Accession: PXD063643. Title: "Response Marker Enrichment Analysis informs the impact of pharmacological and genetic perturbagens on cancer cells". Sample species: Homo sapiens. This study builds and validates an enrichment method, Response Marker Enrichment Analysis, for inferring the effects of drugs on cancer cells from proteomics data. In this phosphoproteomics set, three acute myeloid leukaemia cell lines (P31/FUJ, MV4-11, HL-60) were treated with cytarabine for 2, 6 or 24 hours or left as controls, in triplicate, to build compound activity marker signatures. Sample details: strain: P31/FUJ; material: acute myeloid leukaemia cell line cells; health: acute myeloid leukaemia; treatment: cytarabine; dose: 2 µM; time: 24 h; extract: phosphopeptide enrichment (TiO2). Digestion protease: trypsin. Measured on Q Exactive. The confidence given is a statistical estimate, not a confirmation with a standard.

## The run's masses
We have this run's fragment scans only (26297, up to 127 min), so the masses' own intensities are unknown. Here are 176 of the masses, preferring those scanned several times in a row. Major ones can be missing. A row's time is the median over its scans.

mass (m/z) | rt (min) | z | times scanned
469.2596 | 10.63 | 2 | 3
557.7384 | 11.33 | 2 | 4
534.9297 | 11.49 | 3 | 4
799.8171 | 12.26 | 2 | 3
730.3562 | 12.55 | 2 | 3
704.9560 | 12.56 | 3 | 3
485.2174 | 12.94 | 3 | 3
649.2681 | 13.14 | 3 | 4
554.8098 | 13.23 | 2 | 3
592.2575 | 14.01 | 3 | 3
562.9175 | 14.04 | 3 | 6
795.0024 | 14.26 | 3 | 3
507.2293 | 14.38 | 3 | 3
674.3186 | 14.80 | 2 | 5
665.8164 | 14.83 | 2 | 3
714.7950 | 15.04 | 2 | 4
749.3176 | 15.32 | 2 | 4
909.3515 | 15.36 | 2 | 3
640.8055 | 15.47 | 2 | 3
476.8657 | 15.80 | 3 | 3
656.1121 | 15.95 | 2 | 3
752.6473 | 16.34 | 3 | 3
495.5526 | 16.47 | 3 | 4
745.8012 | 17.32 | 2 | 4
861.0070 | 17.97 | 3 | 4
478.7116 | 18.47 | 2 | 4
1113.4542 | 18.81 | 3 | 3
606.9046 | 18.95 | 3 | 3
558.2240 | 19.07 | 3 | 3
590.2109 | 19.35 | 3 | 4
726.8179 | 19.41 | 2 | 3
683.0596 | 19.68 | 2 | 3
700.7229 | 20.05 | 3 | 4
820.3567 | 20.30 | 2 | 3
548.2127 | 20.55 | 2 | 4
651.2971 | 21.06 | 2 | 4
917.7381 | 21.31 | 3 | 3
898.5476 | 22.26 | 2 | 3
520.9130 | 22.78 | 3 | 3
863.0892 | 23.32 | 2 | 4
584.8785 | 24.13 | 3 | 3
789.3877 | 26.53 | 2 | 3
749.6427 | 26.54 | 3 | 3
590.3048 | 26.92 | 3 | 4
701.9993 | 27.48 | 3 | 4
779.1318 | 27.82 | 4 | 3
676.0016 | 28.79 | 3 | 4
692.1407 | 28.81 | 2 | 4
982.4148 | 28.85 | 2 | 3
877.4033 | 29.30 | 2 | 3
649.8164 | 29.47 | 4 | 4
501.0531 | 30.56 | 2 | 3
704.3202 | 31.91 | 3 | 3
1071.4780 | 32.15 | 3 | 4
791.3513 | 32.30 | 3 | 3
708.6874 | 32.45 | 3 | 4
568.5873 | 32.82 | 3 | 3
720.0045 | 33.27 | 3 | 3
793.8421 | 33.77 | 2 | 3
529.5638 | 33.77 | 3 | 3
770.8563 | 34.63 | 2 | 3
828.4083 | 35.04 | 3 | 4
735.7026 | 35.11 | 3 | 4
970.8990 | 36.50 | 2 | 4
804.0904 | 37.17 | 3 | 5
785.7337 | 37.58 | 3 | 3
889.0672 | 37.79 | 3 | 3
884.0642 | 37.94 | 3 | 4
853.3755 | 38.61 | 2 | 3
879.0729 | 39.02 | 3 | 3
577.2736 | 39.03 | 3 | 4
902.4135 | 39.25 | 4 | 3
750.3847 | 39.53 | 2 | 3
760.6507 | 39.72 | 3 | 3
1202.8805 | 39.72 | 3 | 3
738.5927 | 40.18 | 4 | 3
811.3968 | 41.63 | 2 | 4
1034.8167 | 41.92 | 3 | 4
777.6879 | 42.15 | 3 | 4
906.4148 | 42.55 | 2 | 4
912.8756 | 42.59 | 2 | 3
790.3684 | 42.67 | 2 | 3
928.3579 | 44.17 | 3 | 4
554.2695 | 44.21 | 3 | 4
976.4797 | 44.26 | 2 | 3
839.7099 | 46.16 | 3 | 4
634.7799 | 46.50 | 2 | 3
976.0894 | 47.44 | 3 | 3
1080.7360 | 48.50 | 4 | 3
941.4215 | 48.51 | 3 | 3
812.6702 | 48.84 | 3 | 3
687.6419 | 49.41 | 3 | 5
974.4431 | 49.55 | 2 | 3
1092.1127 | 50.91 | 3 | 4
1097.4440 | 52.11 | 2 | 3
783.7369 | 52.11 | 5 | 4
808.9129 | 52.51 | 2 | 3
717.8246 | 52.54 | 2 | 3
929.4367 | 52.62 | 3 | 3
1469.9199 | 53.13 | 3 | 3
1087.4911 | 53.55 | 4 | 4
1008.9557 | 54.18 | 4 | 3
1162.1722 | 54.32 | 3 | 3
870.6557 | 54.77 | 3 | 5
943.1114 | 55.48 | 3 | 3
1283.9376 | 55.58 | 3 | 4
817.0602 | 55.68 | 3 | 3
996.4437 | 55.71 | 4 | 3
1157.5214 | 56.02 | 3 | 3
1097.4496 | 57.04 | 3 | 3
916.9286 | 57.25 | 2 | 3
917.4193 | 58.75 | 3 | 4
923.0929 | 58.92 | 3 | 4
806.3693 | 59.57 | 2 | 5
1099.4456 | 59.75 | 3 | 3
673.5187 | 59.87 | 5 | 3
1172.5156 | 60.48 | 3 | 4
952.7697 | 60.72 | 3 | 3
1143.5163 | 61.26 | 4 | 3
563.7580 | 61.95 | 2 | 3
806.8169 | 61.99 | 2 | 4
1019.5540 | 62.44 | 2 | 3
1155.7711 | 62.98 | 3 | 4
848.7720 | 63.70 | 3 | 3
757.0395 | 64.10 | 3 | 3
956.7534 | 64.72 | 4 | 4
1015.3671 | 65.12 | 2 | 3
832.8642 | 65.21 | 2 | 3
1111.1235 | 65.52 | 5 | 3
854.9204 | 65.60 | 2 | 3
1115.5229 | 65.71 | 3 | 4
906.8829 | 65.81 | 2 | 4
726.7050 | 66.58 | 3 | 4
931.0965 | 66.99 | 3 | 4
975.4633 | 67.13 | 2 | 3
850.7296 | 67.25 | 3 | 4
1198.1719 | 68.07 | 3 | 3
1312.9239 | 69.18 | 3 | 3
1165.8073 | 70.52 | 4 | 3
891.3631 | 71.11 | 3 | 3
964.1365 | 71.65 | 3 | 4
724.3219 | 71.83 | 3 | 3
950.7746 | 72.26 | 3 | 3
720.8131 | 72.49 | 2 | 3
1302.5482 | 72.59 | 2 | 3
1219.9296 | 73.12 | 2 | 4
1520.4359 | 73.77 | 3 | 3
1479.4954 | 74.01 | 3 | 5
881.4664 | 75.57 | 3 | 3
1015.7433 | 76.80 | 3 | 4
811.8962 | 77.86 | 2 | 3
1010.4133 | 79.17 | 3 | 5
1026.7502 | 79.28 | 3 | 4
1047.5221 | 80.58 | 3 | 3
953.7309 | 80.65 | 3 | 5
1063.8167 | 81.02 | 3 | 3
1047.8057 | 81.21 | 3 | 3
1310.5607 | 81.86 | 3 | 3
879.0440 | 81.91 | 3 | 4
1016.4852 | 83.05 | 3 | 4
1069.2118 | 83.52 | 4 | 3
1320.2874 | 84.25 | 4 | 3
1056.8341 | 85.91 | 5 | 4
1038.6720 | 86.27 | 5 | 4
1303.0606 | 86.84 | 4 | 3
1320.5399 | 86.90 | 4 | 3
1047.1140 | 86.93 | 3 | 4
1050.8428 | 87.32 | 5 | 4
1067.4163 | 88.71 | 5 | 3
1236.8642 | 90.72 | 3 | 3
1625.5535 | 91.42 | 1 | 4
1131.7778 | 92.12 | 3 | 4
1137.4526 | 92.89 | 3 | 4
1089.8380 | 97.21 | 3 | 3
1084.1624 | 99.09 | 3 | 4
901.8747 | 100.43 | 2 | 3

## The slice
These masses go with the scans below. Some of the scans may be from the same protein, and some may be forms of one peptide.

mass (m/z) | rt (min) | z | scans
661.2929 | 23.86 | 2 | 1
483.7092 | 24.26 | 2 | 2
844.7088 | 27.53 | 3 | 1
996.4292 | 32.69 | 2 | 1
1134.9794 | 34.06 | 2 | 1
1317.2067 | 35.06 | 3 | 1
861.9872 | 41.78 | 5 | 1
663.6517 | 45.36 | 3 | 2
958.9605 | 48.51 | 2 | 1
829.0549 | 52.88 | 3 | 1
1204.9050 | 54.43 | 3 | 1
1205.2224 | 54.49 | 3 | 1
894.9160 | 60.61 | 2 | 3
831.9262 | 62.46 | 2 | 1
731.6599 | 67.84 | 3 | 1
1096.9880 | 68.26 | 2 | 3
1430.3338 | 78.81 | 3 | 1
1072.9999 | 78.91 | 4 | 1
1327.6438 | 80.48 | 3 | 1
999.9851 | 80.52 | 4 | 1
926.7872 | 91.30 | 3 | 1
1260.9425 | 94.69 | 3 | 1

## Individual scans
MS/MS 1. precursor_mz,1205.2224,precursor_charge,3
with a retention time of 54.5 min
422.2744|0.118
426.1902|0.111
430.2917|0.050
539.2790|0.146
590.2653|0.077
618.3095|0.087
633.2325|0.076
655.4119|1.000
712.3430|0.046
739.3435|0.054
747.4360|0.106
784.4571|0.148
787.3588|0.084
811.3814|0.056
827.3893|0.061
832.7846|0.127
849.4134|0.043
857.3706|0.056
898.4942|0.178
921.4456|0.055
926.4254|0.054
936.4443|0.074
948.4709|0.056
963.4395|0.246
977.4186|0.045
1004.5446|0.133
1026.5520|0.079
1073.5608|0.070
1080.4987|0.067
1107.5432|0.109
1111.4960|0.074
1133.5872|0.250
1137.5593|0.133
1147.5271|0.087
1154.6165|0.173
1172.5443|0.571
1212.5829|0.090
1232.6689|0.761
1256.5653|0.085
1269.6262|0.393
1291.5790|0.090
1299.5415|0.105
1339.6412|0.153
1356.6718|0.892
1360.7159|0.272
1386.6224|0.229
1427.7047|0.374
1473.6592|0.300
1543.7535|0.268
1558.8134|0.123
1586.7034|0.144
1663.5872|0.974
Annotated peaks: 422.2744 b(4), 430.2917 y(4), 655.4119 y(6), 747.4360 b(7), 784.4571 y(7), 898.4942 y(8), 1004.5446 b(9), 1026.5520 y(9), 1080.4987 b(20)-H3PO4^2, 1133.5872 b(10), 1154.6165 y(10), 1172.5443 prec-H3PO4^3, 1232.6689 b(11), 1256.5653 y(23)-H3PO4^2, 1269.6262 y(11), 1339.6412 y(12)-NH3, 1356.6718 y(12), 1360.7159 b(12), 1427.7047 y(13)
Likeliest peptide: KPPVPLDWAEVQSQGEET[Phospho]N[Deamidated]ASDQQNEPQLGLK
P(correct): 40%
Other possibilities: KPPVPLDWAEVQS[Phospho]QGEETNASDQQNEPQLGLK selected as M+1 [25%]; KPPVPLDWAEVQSQ[Deamidated]GEET[Phospho]NASDQQNEPQLGLK [15%]; KPPVPLDWAEVQSQGEET[Phospho]NASDQQNEPQLGLK selected as M+1 [10%]
From: SUMO-activating enzyme subunit 2 (UBA2, Q9UBT2)

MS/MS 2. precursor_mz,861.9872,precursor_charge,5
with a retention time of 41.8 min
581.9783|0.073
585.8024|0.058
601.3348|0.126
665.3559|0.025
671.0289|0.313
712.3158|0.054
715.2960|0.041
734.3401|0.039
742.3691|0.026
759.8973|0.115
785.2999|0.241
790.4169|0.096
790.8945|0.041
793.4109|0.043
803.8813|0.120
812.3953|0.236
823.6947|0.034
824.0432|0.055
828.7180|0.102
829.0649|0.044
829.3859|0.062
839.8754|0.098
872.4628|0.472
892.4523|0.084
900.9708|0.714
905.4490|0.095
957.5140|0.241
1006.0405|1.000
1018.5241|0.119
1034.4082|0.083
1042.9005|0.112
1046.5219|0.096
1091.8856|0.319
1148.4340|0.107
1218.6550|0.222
Annotated peaks: 581.9783 y(15)^3, 671.0289 y(18)^3, 715.2960 b(7), 759.8973 y(13)^2, 790.4169 y(6), 872.4628 y(15)^2, 892.4523 y(16)-NH3^2, 900.9708 y(16)^2, 905.4490 y(7), 957.5140 y(17)^2, 1006.0405 y(18)^2, 1018.5241 y(8), 1042.9005 b(20)-H3PO4^2, 1091.8856 b(20)^2, 1148.4340 b(21)^2, 1218.6550 y(10)
Likeliest peptide: GAAEEEQQDSGS[Phospho]EPRGDEDDIPLGPQSNVSLLDQHQHLK
P(correct): 45%
Other possibilities: GAAEEEQQDS[Phospho]GSEPRGDEDDIPLGPQSNVSLLDQHQHLK [45%]
From: Probable ATP-dependent RNA helicase DDX41 (DDX41, Q9UJV9)

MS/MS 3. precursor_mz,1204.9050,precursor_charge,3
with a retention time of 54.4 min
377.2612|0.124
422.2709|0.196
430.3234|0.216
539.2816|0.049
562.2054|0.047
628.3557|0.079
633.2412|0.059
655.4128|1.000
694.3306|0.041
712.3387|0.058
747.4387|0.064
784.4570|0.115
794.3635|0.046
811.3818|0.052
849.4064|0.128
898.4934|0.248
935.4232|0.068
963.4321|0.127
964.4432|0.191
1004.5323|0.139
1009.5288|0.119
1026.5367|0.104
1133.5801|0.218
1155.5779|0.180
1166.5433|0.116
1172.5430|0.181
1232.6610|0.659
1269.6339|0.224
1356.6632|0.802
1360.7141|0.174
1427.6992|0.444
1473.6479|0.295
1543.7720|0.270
Annotated peaks: 422.2709 b(4), 655.4128 y(6), 747.4387 b(7), 784.4570 y(7), 898.4934 y(8), 1004.5323 b(9), 1009.5288 y(9)-NH3, 1026.5367 y(9), 1133.5801 b(10), 1172.5430 b(21)^2, 1232.6610 b(11), 1269.6339 y(11), 1356.6632 y(12), 1360.7141 b(12), 1427.6992 y(13)
Likeliest peptide: KPPVPLDWAEVQS[Phospho]QGEETNASDQQNEPQLGLK
P(correct): 65%
Other possibilities: KPPVPLDWAEVQSQGEET[Phospho]NASDQQNEPQLGLK [20%]
From: SUMO-activating enzyme subunit 2 (UBA2, Q9UBT2)

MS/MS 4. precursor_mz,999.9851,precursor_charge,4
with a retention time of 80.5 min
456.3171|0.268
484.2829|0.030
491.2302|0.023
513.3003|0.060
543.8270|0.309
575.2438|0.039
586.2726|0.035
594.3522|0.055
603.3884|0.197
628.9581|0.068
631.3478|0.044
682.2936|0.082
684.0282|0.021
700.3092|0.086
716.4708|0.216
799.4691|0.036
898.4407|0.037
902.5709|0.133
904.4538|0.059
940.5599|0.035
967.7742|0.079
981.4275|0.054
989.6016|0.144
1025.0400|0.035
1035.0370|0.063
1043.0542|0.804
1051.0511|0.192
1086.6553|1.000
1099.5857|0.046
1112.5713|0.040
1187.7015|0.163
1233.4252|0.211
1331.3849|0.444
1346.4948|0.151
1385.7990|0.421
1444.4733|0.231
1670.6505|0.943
Annotated peaks: 456.3171 y(4), 543.8270 y(10)^2, 575.2438 internal PSFQD, 594.3522 y(11)^2, 603.3884 y(5), 631.3478 internal PSSVIF, 716.4708 y(6), 799.4691 b(7), 902.5709 y(8), 989.6016 y(9), 1051.0511 y(19)^2, 1086.6553 y(10), 1112.5713 b(10)-H3PO4, 1187.7015 y(11), 1385.7990 y(13), 1670.6505 b(14)
Likeliest peptide: ILLPSFQDS[Phospho]EDDDDILPNM[Oxidation]DKNPTTPSSVIFPLVK
P(correct): 80%
Other possibilities: ILLPS[Phospho]FQDSEDDDDILPNM[Oxidation]DKNPTTPSSVIFPLVK [10%]
From: Mis18-binding protein 1 (MIS18BP1, Q6P0N0)

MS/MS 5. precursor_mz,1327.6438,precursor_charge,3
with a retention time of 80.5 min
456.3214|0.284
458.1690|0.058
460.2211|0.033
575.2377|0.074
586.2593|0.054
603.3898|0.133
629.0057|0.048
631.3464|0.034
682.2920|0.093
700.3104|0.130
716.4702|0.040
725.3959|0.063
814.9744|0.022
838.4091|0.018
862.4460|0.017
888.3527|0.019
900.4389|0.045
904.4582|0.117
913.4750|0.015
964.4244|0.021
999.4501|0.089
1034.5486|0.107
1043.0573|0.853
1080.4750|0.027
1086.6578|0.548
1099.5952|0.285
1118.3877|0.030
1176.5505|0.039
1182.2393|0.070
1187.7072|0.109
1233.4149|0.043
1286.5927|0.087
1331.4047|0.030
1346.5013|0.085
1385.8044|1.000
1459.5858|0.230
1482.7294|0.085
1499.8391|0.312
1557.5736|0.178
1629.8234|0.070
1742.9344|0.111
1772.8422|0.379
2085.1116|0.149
Annotated peaks: 456.3214 y(4), 458.1690 internal PNMD, 603.3898 y(5), 631.3464 internal PSSVIF, 700.3104 internal PNMDKN, 716.4702 y(6), 1034.5486 y(19)-NH3^2, 1043.0573 y(19)^2, 1086.6578 y(10), 1099.5952 y(20)^2, 1187.7072 y(11), 1385.8044 y(13), 1499.8391 y(14), 1772.8422 y(31)^2, 2085.1116 y(19)
Likeliest peptide: ILLPS[Phospho]FQDSEDDDDILPNMDKNPTTPSSVIFPLVK
P(correct): 45%
Other possibilities: ILLPSFQDS[Phospho]EDDDDILPNMDKNPTTPSSVIFPLVK [40%]
From: Mis18-binding protein 1 (MIS18BP1, Q6P0N0)

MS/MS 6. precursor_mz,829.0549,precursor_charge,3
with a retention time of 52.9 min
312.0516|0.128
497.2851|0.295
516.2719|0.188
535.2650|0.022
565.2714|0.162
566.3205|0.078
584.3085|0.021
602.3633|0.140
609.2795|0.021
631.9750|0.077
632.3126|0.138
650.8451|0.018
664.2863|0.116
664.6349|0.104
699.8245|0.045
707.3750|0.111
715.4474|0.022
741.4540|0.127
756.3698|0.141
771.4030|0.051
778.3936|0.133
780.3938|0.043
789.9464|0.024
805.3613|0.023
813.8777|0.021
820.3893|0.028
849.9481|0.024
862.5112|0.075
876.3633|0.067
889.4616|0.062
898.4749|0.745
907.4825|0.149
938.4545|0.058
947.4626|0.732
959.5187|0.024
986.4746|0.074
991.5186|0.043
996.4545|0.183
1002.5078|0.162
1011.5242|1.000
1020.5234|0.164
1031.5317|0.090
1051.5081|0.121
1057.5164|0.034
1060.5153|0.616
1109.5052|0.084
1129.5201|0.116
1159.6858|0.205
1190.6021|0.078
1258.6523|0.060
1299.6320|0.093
Annotated peaks: 497.2851 y(4), 516.2719 y(9)-H3PO4^2, 565.2714 y(9)^2, 664.2863 y(5), 699.8245 y(12)-H3PO4^2, 756.3698 y(13)-H3PO4^2, 778.3936 y(7)-H3PO4, 805.3613 y(13)^2, 813.8777 y(14)-H3PO4^2, 876.3633 y(7), 947.4626 y(17)-H3PO4^2, 996.4545 y(17)^2, 1031.5317 y(9)-H3PO4, 1060.5153 y(19)-H3PO4^2, 1109.5052 y(19)^2, 1129.5201 y(9)
Likeliest peptide: APVPEPGLDLSLS[Phospho]PRPDS[Phospho]PQPR
P(correct): 80%
Other possibilities: APVPEPGLDLS[Phospho]LSPRPDS[Phospho]PQPR [10%]
From: Protein phosphatase 1 regulatory subunit 35 (PPP1R35, Q8TAP8)

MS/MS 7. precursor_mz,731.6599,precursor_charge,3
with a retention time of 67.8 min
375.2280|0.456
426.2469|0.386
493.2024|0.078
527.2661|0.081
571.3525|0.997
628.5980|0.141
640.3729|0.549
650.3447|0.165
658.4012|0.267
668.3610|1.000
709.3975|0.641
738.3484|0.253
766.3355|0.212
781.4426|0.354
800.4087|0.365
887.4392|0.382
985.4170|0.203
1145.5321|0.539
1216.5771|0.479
Annotated peaks: 375.2280 y(3), 493.2024 y(8)^2, 571.3525 y(5), 640.3729 y(6)-H3PO4, 668.3610 b(7)-H3PO4, 738.3484 y(6), 766.3355 b(7), 781.4426 b(8)-H3PO4, 800.4087 y(7)-H3PO4, 887.4392 y(8)-H3PO4, 985.4170 y(8), 1145.5321 y(12)-H3PO4, 1216.5771 y(13)-H3PO4
Likeliest peptide: SGS[Phospho]IVELIAGGGSSC[Carbamidomethyl]S[Phospho]PVLSR
P(correct): 55%
Other possibilities: S[Phospho]GSIVELIAGGGSSC[Carbamidomethyl]S[Phospho]PVLSR [35%]
From: Huntingtin (HTT, P42858)

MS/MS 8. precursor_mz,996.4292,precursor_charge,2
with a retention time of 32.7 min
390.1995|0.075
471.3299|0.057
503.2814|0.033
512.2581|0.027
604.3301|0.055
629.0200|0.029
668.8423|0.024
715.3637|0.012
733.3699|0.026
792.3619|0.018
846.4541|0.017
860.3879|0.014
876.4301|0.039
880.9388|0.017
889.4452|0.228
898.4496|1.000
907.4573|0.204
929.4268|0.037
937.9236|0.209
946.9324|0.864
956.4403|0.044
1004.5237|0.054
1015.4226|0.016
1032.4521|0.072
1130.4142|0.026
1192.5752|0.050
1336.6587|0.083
Annotated peaks: 390.1995 y(4), 503.2814 y(5), 512.2581 b(5)-H3PO4, 604.3301 y(6), 715.3637 y(7)-H2O, 733.3699 y(7), 846.4541 y(8), 1004.5237 y(10)
Likeliest peptide: AS[Phospho]QSRPNS[Phospho]SALETLGGEK
P(correct): 40%
Other possibilities: ASQS[Phospho]RPNS[Phospho]SALETLGGEK [40%]; anything else [20%]
From: Serine/threonine-protein kinase 10 (STK10, O94804), if the peptide is right

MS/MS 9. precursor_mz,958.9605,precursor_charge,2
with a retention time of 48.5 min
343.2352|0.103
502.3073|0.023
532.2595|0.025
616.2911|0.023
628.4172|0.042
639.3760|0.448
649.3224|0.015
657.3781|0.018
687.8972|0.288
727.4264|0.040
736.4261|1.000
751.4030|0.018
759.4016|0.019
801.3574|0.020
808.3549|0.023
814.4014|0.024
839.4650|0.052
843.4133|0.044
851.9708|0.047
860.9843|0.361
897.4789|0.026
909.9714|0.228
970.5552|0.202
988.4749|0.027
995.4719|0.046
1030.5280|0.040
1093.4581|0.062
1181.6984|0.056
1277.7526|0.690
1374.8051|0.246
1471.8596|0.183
Annotated peaks: 639.3760 y(12)^2, 649.3224 internal PPIPED, 687.8972 y(13)^2, 727.4264 y(7)-NH3, 736.4261 y(14)^2, 909.9714 prec-H3PO4^2, 970.5552 y(9), 1277.7526 y(12), 1374.8051 y(13), 1471.8596 y(14)
Likeliest peptide: T[Phospho]PS[Phospho]PPPPIPEDIALGKK
P(correct): 90%
Other possibilities: n/a
From: Zinc finger CCCH domain-containing protein 13 (ZC3H13, Q5T200)

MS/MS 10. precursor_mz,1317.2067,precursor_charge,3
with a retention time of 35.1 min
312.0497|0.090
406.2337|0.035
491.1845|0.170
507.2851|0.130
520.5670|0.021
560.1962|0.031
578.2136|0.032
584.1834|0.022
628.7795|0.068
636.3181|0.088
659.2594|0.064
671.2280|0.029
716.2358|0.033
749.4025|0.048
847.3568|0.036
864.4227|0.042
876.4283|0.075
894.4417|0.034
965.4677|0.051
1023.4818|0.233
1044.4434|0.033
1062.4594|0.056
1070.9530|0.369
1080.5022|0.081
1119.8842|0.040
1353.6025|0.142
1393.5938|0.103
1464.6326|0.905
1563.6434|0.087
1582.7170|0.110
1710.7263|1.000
Annotated peaks: 636.3181 y(6), 749.4025 y(7), 847.3568 b(15)-NH3^2, 864.4227 y(8), 876.4283 b(8)-H2O, 894.4417 b(8), 965.4677 y(9), 1023.4818 b(9), 1070.9530 y(20)-H3PO4^2, 1080.5022 y(10), 1353.6025 b(12), 1393.5938 y(13)-H3PO4, 1464.6326 y(14)-H3PO4, 1710.7263 b(15)
Likeliest peptide: TINNQHSVESQDNDQPDYDSVAS[Phospho]DEDTDLETTASK selected as M+1
P(correct): 90%
Other possibilities: n/a
From: ARF GTPase-activating protein GIT2 (GIT2, Q14161)

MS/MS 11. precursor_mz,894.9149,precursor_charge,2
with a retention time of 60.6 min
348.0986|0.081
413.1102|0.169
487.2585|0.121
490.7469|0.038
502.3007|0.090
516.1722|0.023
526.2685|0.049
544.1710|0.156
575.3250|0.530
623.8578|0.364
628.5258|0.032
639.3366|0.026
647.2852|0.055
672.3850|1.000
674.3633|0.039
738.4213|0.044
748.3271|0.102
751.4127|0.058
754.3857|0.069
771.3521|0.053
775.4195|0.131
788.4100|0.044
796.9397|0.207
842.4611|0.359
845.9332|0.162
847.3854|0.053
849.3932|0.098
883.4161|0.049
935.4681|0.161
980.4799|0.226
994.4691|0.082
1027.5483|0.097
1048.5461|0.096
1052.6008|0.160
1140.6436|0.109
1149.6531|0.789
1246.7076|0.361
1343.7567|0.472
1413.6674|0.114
Relative to scan 9, this peptide measures about 128.09 Da lighter. Shifted by that mass, divided by the ion's charge: that scan's y(9) to 842.4611 (y(8) here), y(12) to 1149.6531 (y(11) here), y(12)^2 to 575.3250 (y(11)^2 here), y(13) to 1246.7076 (y(12) here), y(13)^2 to 623.8578 (y(12)^2 here).
Annotated peaks: 348.0986 b(3)-H3PO4, 502.3007 internal PPPPI, 575.3250 y(11)^2, 623.8578 y(12)^2, 639.3366 internal PEDIAL, 672.3850 y(13)^2, 842.4611 y(8), 845.9332 prec-H3PO4^2, 849.3932 b(8)-H3PO4, 1052.6008 y(10), 1149.6531 y(11), 1246.7076 y(12), 1343.7567 y(13)
Likeliest peptide: T[Phospho]PS[Phospho]PPPPIPEDIALGK
P(correct): 90%
Other possibilities: n/a
From: Zinc finger CCCH domain-containing protein 13 (ZC3H13, Q5T200)

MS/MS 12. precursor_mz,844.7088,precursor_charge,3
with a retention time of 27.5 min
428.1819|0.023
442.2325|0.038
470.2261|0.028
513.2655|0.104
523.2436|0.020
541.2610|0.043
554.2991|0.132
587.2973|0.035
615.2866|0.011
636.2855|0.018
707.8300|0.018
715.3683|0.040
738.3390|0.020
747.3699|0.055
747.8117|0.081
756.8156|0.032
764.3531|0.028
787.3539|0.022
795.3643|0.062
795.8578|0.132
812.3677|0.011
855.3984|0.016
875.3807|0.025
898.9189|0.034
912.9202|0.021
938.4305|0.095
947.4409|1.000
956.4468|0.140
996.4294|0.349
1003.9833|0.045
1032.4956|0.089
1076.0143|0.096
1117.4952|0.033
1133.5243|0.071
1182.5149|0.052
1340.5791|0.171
Annotated peaks: 428.1819 b(5), 470.2261 internal PDSGL, 513.2655 a(6), 523.2436 b(6)-H2O, 541.2610 b(6), 554.2991 y(6), 764.3531 b(9)-H2O, 855.3984 y(19)-H3PO4^2, 875.3807 y(9), 898.9189 y(20)-H3PO4^2, 947.4409 y(21)-H3PO4^2, 996.4294 y(21)^2, 1003.9833 y(22)-H3PO4^2, 1032.4956 y(23)-H3PO4^2, 1076.0143 y(24)-H3PO4^2, 1133.5243 y(25)-H3PO4^2, 1182.5149 y(25)^2
Likeliest peptide: APDSGLPSGGGGRPGC[Carbamidomethyl]AYPGS[Phospho]PGPGAR
P(correct): 90%
Other possibilities: n/a
From: F-box only protein 46 (FBXO46, Q6PJ61)

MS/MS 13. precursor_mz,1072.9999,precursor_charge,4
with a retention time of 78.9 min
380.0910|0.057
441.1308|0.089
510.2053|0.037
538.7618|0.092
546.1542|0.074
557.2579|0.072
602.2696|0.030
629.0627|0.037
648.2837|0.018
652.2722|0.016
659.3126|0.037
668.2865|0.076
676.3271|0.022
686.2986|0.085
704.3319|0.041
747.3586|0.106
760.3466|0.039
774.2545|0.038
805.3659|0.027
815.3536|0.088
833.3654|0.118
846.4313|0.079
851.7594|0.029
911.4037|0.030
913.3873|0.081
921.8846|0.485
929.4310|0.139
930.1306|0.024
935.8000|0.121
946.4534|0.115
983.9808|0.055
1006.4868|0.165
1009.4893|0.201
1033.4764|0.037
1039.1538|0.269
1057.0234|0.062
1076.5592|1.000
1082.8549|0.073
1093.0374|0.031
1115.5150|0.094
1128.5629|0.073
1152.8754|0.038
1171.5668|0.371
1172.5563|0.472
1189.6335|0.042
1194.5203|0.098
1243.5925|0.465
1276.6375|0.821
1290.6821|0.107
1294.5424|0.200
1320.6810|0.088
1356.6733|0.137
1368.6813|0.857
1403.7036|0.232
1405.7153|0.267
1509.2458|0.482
Annotated peaks: 557.2579 b(5), 668.2865 b(6)-H2O, 686.2986 b(6), 760.3466 internal PYEELQ, 805.3659 a(7), 815.3536 b(7)-H2O, 833.3654 b(7), 929.4310 b(8)-NH3, 946.4534 b(8), 1039.1538 y(28)^3, 1057.0234 y(18)^2, 1076.5592 y(9), 1152.8754 y(31)^3, 1171.5668 y(21)^2, 1189.6335 y(10), 1276.6375 y(23)^2, 1290.6821 y(11), 1368.6813 y(25)^2, 1405.7153 y(12), 1509.2458 y(28)-H3PO4^2
Likeliest peptide: ELENAEFIPMPDS[Phospho]PSPLSAAFSESEKDTLPYEELQGLK
P(correct): 80%
Other possibilities: ELENAEFIPMPDSPS[Phospho]PLSAAFSESEKDTLPYEELQGLK [10%]
From: Serine/threonine-protein kinase Nek9 (NEK9, Q8TD19)

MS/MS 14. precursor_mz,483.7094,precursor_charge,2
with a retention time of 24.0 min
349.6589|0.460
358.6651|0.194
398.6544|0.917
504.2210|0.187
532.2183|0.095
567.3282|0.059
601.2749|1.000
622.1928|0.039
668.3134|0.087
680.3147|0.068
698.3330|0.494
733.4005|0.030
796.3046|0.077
Annotated peaks: 398.6544 y(6)^2, 504.2210 y(4)-H3PO4, 532.2183 b(5), 601.2749 y(5)-H3PO4, 622.1928 internal PPS[Phospho]ME, 698.3330 y(6)-H3PO4, 796.3046 y(6)
Likeliest peptide: GLPPS[Phospho]MER
P(correct): 95%
Other possibilities: n/a
From: RNA-binding motif protein, X chromosome (RBMX, P38159)

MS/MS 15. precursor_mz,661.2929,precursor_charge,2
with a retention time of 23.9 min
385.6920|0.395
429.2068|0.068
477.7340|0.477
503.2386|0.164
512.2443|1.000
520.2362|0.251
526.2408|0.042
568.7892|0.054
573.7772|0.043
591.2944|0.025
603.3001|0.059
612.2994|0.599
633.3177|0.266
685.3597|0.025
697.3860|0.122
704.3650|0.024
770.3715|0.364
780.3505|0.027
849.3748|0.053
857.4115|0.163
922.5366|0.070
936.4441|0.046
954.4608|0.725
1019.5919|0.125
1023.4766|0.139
Annotated peaks: 385.6920 y(6)^2, 429.2068 y(7)^2, 477.7340 y(8)^2, 512.2443 y(9)-H3PO4^2, 520.2362 y(4), 568.7892 y(10)-H3PO4^2, 612.2994 prec-H3PO4^2, 633.3177 y(5), 704.3650 b(7)-H3PO4, 770.3715 y(6), 857.4115 y(7), 936.4441 y(8)-H2O, 954.4608 y(8), 1023.4766 y(9)-H3PO4
Likeliest peptide: SLS[Phospho]PSHLTEDR
P(correct): 99%
Other possibilities: n/a
From: Zinc finger CCCH domain-containing protein 13 (ZC3H13, Q5T200)

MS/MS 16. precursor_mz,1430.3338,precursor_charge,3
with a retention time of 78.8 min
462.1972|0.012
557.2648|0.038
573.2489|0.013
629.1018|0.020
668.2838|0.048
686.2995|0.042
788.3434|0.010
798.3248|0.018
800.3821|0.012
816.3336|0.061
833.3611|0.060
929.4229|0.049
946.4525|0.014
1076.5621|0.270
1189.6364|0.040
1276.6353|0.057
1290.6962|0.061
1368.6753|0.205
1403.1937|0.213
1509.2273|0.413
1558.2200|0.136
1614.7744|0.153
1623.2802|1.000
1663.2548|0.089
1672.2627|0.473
Annotated peaks: 462.1972 internal NAEF, 557.2648 b(5), 668.2838 b(6)-H2O, 686.2995 b(6), 816.3336 b(7)-NH3, 833.3611 b(7), 929.4229 b(8)-NH3, 946.4525 b(8), 1076.5621 y(9), 1189.6364 y(10), 1276.6353 y(23)^2, 1290.6962 y(11), 1368.6753 y(25)^2, 1403.1937 y(26)-H3PO4^2, 1509.2273 y(28)-H3PO4^2, 1558.2200 y(28)^2, 1623.2802 y(30)-H3PO4^2, 1663.2548 y(30)-H2O^2, 1672.2627 y(30)^2
Likeliest peptide: ELENAEFIPMPDS[Phospho]PSPLSAAFSESEKDTLPYEELQGLK
P(correct): 80%
Other possibilities: ELENAEFIPMPDSPS[Phospho]PLSAAFSESEKDTLPYEELQGLK [10%]
From: Serine/threonine-protein kinase Nek9 (NEK9, Q8TD19)

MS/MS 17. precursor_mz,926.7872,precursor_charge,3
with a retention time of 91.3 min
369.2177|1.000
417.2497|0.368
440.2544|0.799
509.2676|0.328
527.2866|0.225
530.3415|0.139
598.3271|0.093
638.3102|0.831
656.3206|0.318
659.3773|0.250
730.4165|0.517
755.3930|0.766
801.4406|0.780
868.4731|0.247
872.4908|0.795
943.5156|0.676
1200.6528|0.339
Annotated peaks: 369.2177 b(4), 417.2497 y(4), 440.2544 b(5), 509.2676 b(6)-H2O, 527.2866 b(6), 530.3415 y(5), 638.3102 b(7)-H2O, 656.3206 b(7), 659.3773 y(6), 730.4165 y(7), 755.3930 b(8), 801.4406 y(8), 868.4731 b(9), 872.4908 y(9), 943.5156 y(10), 1200.6528 y(13)
Likeliest peptide: [Acetyl]-AAIAASEVLVDS[Phospho]AEEGSLAAAAELAAQK
P(correct): 75%
Other possibilities: [Acetyl]-AAIAASEVLVDSAEEGS[Phospho]LAAAAELAAQK [15%]
From: Pre-mRNA-splicing factor SYF2 (SYF2, O95926)

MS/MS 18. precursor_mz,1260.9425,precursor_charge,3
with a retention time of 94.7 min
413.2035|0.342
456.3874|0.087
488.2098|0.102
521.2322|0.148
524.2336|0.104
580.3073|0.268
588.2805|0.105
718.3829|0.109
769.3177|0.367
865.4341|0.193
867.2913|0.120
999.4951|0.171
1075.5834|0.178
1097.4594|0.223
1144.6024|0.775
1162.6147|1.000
Annotated peaks: 413.2035 internal PSLD, 580.3073 b(5), 718.3829 y(6), 865.4341 b(8), 999.4951 y(9)-H3PO4, 1075.5834 b(10), 1097.4594 y(9), 1144.6024 b(11)-H2O, 1162.6147 b(11)
Likeliest peptide: HLLSEPSTPLSPPGPGDVFFPSLDPVPDS[Phospho]PNFEVI
P(correct): 60%
Other possibilities: anything else [40%]
From: V-type immunoglobulin domain-containing suppressor of T-cell activation (VSIR, Q9H7M9), if the peptide is right

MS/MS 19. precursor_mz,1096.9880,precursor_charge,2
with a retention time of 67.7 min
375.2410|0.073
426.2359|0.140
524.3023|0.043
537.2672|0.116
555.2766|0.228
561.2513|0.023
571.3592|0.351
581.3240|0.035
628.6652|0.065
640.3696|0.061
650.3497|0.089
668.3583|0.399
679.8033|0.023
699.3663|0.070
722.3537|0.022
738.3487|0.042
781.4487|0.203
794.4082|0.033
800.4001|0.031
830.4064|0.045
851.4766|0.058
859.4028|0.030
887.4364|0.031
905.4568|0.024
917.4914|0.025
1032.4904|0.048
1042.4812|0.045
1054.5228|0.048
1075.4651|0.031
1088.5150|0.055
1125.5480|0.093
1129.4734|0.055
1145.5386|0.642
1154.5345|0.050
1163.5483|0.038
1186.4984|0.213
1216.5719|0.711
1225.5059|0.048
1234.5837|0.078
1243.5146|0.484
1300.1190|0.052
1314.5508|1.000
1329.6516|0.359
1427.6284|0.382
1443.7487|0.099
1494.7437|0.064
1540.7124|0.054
Annotated peaks: 375.2410 y(3), 426.2359 b(5)-H3PO4, 555.2766 b(6)-H3PO4, 571.3592 y(5), 640.3696 y(6)-H3PO4, 668.3583 b(7)-H3PO4, 738.3487 y(6), 781.4487 b(8)-H3PO4, 800.4001 y(7)-H3PO4, 887.4364 y(8)-H3PO4, 1088.5150 y(11)-H3PO4, 1129.4734 y(10), 1145.5386 y(12)-H3PO4, 1186.4984 y(11), 1216.5719 y(13)-H3PO4, 1225.5059 y(12)-H2O, 1243.5146 y(12), 1314.5508 y(13), 1329.6516 y(14)-H3PO4, 1427.6284 y(14), 1540.7124 y(15)
Likeliest peptide: SGS[Phospho]IVELIAGGGSSC[Carbamidomethyl]S[Phospho]PVLSR
P(correct): 50%
Other possibilities: S[Phospho]GSIVELIAGGGSSC[Carbamidomethyl]S[Phospho]PVLSR [45%]
From: Huntingtin (HTT, P42858)

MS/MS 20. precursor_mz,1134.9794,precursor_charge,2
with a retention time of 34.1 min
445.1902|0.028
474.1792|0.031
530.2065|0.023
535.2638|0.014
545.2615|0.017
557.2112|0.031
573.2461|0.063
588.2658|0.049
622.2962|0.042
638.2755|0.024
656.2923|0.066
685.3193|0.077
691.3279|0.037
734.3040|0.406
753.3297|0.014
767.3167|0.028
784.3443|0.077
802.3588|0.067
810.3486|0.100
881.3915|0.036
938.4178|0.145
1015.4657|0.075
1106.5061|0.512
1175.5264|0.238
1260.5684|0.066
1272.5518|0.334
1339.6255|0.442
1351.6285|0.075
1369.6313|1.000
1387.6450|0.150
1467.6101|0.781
Annotated peaks: 445.1902 b(4), 474.1792 internal SEEQ, 535.2638 y(5), 573.2461 b(5), 588.2658 y(13)-H3PO4^2, 622.2962 y(6), 656.2923 b(6)-H2O, 685.3193 y(15)-H3PO4^2, 734.3040 y(15)^2, 753.3297 y(7), 784.3443 b(7)-H2O, 802.3588 b(7), 810.3486 y(8), 881.3915 y(9), 938.4178 y(10), 1106.5061 y(12), 1175.5264 y(13)-H3PO4, 1369.6313 y(15)-H3PO4, 1467.6101 y(15)
Likeliest peptide: VSEEQTQPPS[Phospho]PAGAGMSTAMGR
P(correct): 99%
Other possibilities: n/a
From: Gamma-interferon-inducible protein 16 (IFI16, Q16666)

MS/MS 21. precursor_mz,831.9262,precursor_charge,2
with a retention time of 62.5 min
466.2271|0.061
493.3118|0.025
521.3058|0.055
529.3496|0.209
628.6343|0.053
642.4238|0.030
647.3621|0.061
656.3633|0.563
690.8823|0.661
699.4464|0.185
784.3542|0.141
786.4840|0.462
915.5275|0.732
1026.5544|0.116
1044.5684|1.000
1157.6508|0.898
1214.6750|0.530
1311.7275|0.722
Annotated peaks: 521.3058 b(6)-H3PO4, 529.3496 y(5), 642.4238 y(6), 647.3621 y(13)-H2O^2, 656.3633 y(13)^2, 690.8823 y(14)-H3PO4^2, 699.4464 y(7), 786.4840 y(8), 915.5275 y(9), 1026.5544 y(10)-H2O, 1044.5684 y(10), 1157.6508 y(11), 1214.6750 y(12), 1311.7275 y(13)
Likeliest peptide: ALS[Phospho]PGLEESGLGLLAR
P(correct): 99%
Other possibilities: n/a
From: Trinucleotide repeat-containing gene 18 protein (TNRC18, O15417)

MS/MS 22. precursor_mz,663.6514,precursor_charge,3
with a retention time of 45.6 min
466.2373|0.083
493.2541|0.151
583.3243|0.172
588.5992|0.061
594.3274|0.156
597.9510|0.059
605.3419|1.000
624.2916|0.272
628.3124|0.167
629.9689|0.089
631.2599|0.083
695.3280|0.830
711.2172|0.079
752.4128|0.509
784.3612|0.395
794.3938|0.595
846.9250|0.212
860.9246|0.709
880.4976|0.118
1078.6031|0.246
Annotated peaks: 583.3243 y(10)^2, 605.3419 y(5), 629.9689 y(16)^3, 711.2172 b(6), 752.4128 y(6), 846.9250 y(15)-H3PO4^2, 880.4976 y(7), 1078.6031 y(9)
Likeliest peptide: TPS[Phospho]SEEISPTKFPGLYR
P(correct): 30%
Other possibilities: TPSS[Phospho]EEISPTKFPGLYR [30%]; TPSSEEIS[Phospho]PTKFPGLYR [15%]; T[Phospho]PSSEEISPTKFPGLYR [15%]
From: RalA-binding protein 1 (RALBP1, Q15311)

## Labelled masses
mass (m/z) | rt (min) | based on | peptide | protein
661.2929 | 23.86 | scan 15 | SLS[Phospho]PSHLTEDR | ZC3H13
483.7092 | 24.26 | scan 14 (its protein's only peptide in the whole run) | GLPPS[Phospho]MER | RBMX (rests on one peptide)
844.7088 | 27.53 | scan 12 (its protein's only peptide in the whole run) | APDSGLPSGGGGRPGC[Carbamidomethyl]AYPGS[Phospho]PGPGAR | FBXO46 (rests on one peptide)
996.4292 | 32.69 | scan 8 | AS[Phospho]QSRPNS[Phospho]SALETLGGEK (only a guess) | STK10, if the peptide is right
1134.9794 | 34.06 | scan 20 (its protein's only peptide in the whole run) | VSEEQTQPPS[Phospho]PAGAGMSTAMGR | IFI16 (rests on one peptide)
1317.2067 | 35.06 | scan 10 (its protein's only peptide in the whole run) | TINNQHSVESQDNDQPDYDSVAS[Phospho]DEDTDLETTASK selected as M+1 | GIT2 (rests on one peptide)
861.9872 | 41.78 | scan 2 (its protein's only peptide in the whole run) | GAAEEEQQDSGS[Phospho]EPRGDEDDIPLGPQSNVSLLDQHQHLK (site uncertain) | DDX41 (rests on one peptide)
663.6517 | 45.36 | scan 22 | TPS[Phospho]SEEISPTKFPGLYR (site uncertain) | RALBP1
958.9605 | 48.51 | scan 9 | T[Phospho]PS[Phospho]PPPPIPEDIALGKK | ZC3H13
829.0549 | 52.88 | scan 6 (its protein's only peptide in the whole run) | APVPEPGLDLSLS[Phospho]PRPDS[Phospho]PQPR (site uncertain) | PPP1R35 (rests on one peptide)
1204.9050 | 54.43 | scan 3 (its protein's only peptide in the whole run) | KPPVPLDWAEVQS[Phospho]QGEETNASDQQNEPQLGLK (site uncertain) | UBA2 (rests on one peptide)
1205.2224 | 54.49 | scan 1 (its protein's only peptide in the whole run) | KPPVPLDWAEVQSQGEET[Phospho]N[Deamidated]ASDQQNEPQLGLK (modification uncertain) | UBA2 (rests on one peptide)
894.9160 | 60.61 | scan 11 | T[Phospho]PS[Phospho]PPPPIPEDIALGK | ZC3H13
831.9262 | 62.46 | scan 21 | ALS[Phospho]PGLEESGLGLLAR | TNRC18
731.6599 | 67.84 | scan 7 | SGS[Phospho]IVELIAGGGSSC[Carbamidomethyl]S[Phospho]PVLSR (site uncertain) | HTT
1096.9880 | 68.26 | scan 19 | SGS[Phospho]IVELIAGGGSSC[Carbamidomethyl]S[Phospho]PVLSR (site uncertain) | HTT
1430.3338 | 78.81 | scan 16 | ELENAEFIPMPDS[Phospho]PSPLSAAFSESEKDTLPYEELQGLK (site uncertain) | NEK9
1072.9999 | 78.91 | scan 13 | ELENAEFIPMPDS[Phospho]PSPLSAAFSESEKDTLPYEELQGLK (site uncertain) | NEK9
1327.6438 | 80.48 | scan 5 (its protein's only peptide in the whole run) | ILLPS[Phospho]FQDSEDDDDILPNMDKNPTTPSSVIFPLVK (site uncertain) | MIS18BP1 (rests on one peptide)
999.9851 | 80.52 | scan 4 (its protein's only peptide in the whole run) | ILLPSFQDS[Phospho]EDDDDILPNM[Oxidation]DKNPTTPSSVIFPLVK (site uncertain) | MIS18BP1 (rests on one peptide)
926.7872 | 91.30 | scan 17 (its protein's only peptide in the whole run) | [Acetyl]-AAIAASEVLVDS[Phospho]AEEGSLAAAAELAAQK (site uncertain) | SYF2 (rests on one peptide)
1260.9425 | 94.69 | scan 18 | HLLSEPSTPLSPPGPGDVFFPSLDPVPDS[Phospho]PNFEVI (uncertain) | VSIR, if the peptide is right

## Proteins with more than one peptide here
- Scans 9, 11 and 15: 3 peptides of Zinc finger CCCH domain-containing protein 13 (ZC3H13, Q5T200). These scans cover residues 263-279 and 875-885 of its 1668 residues.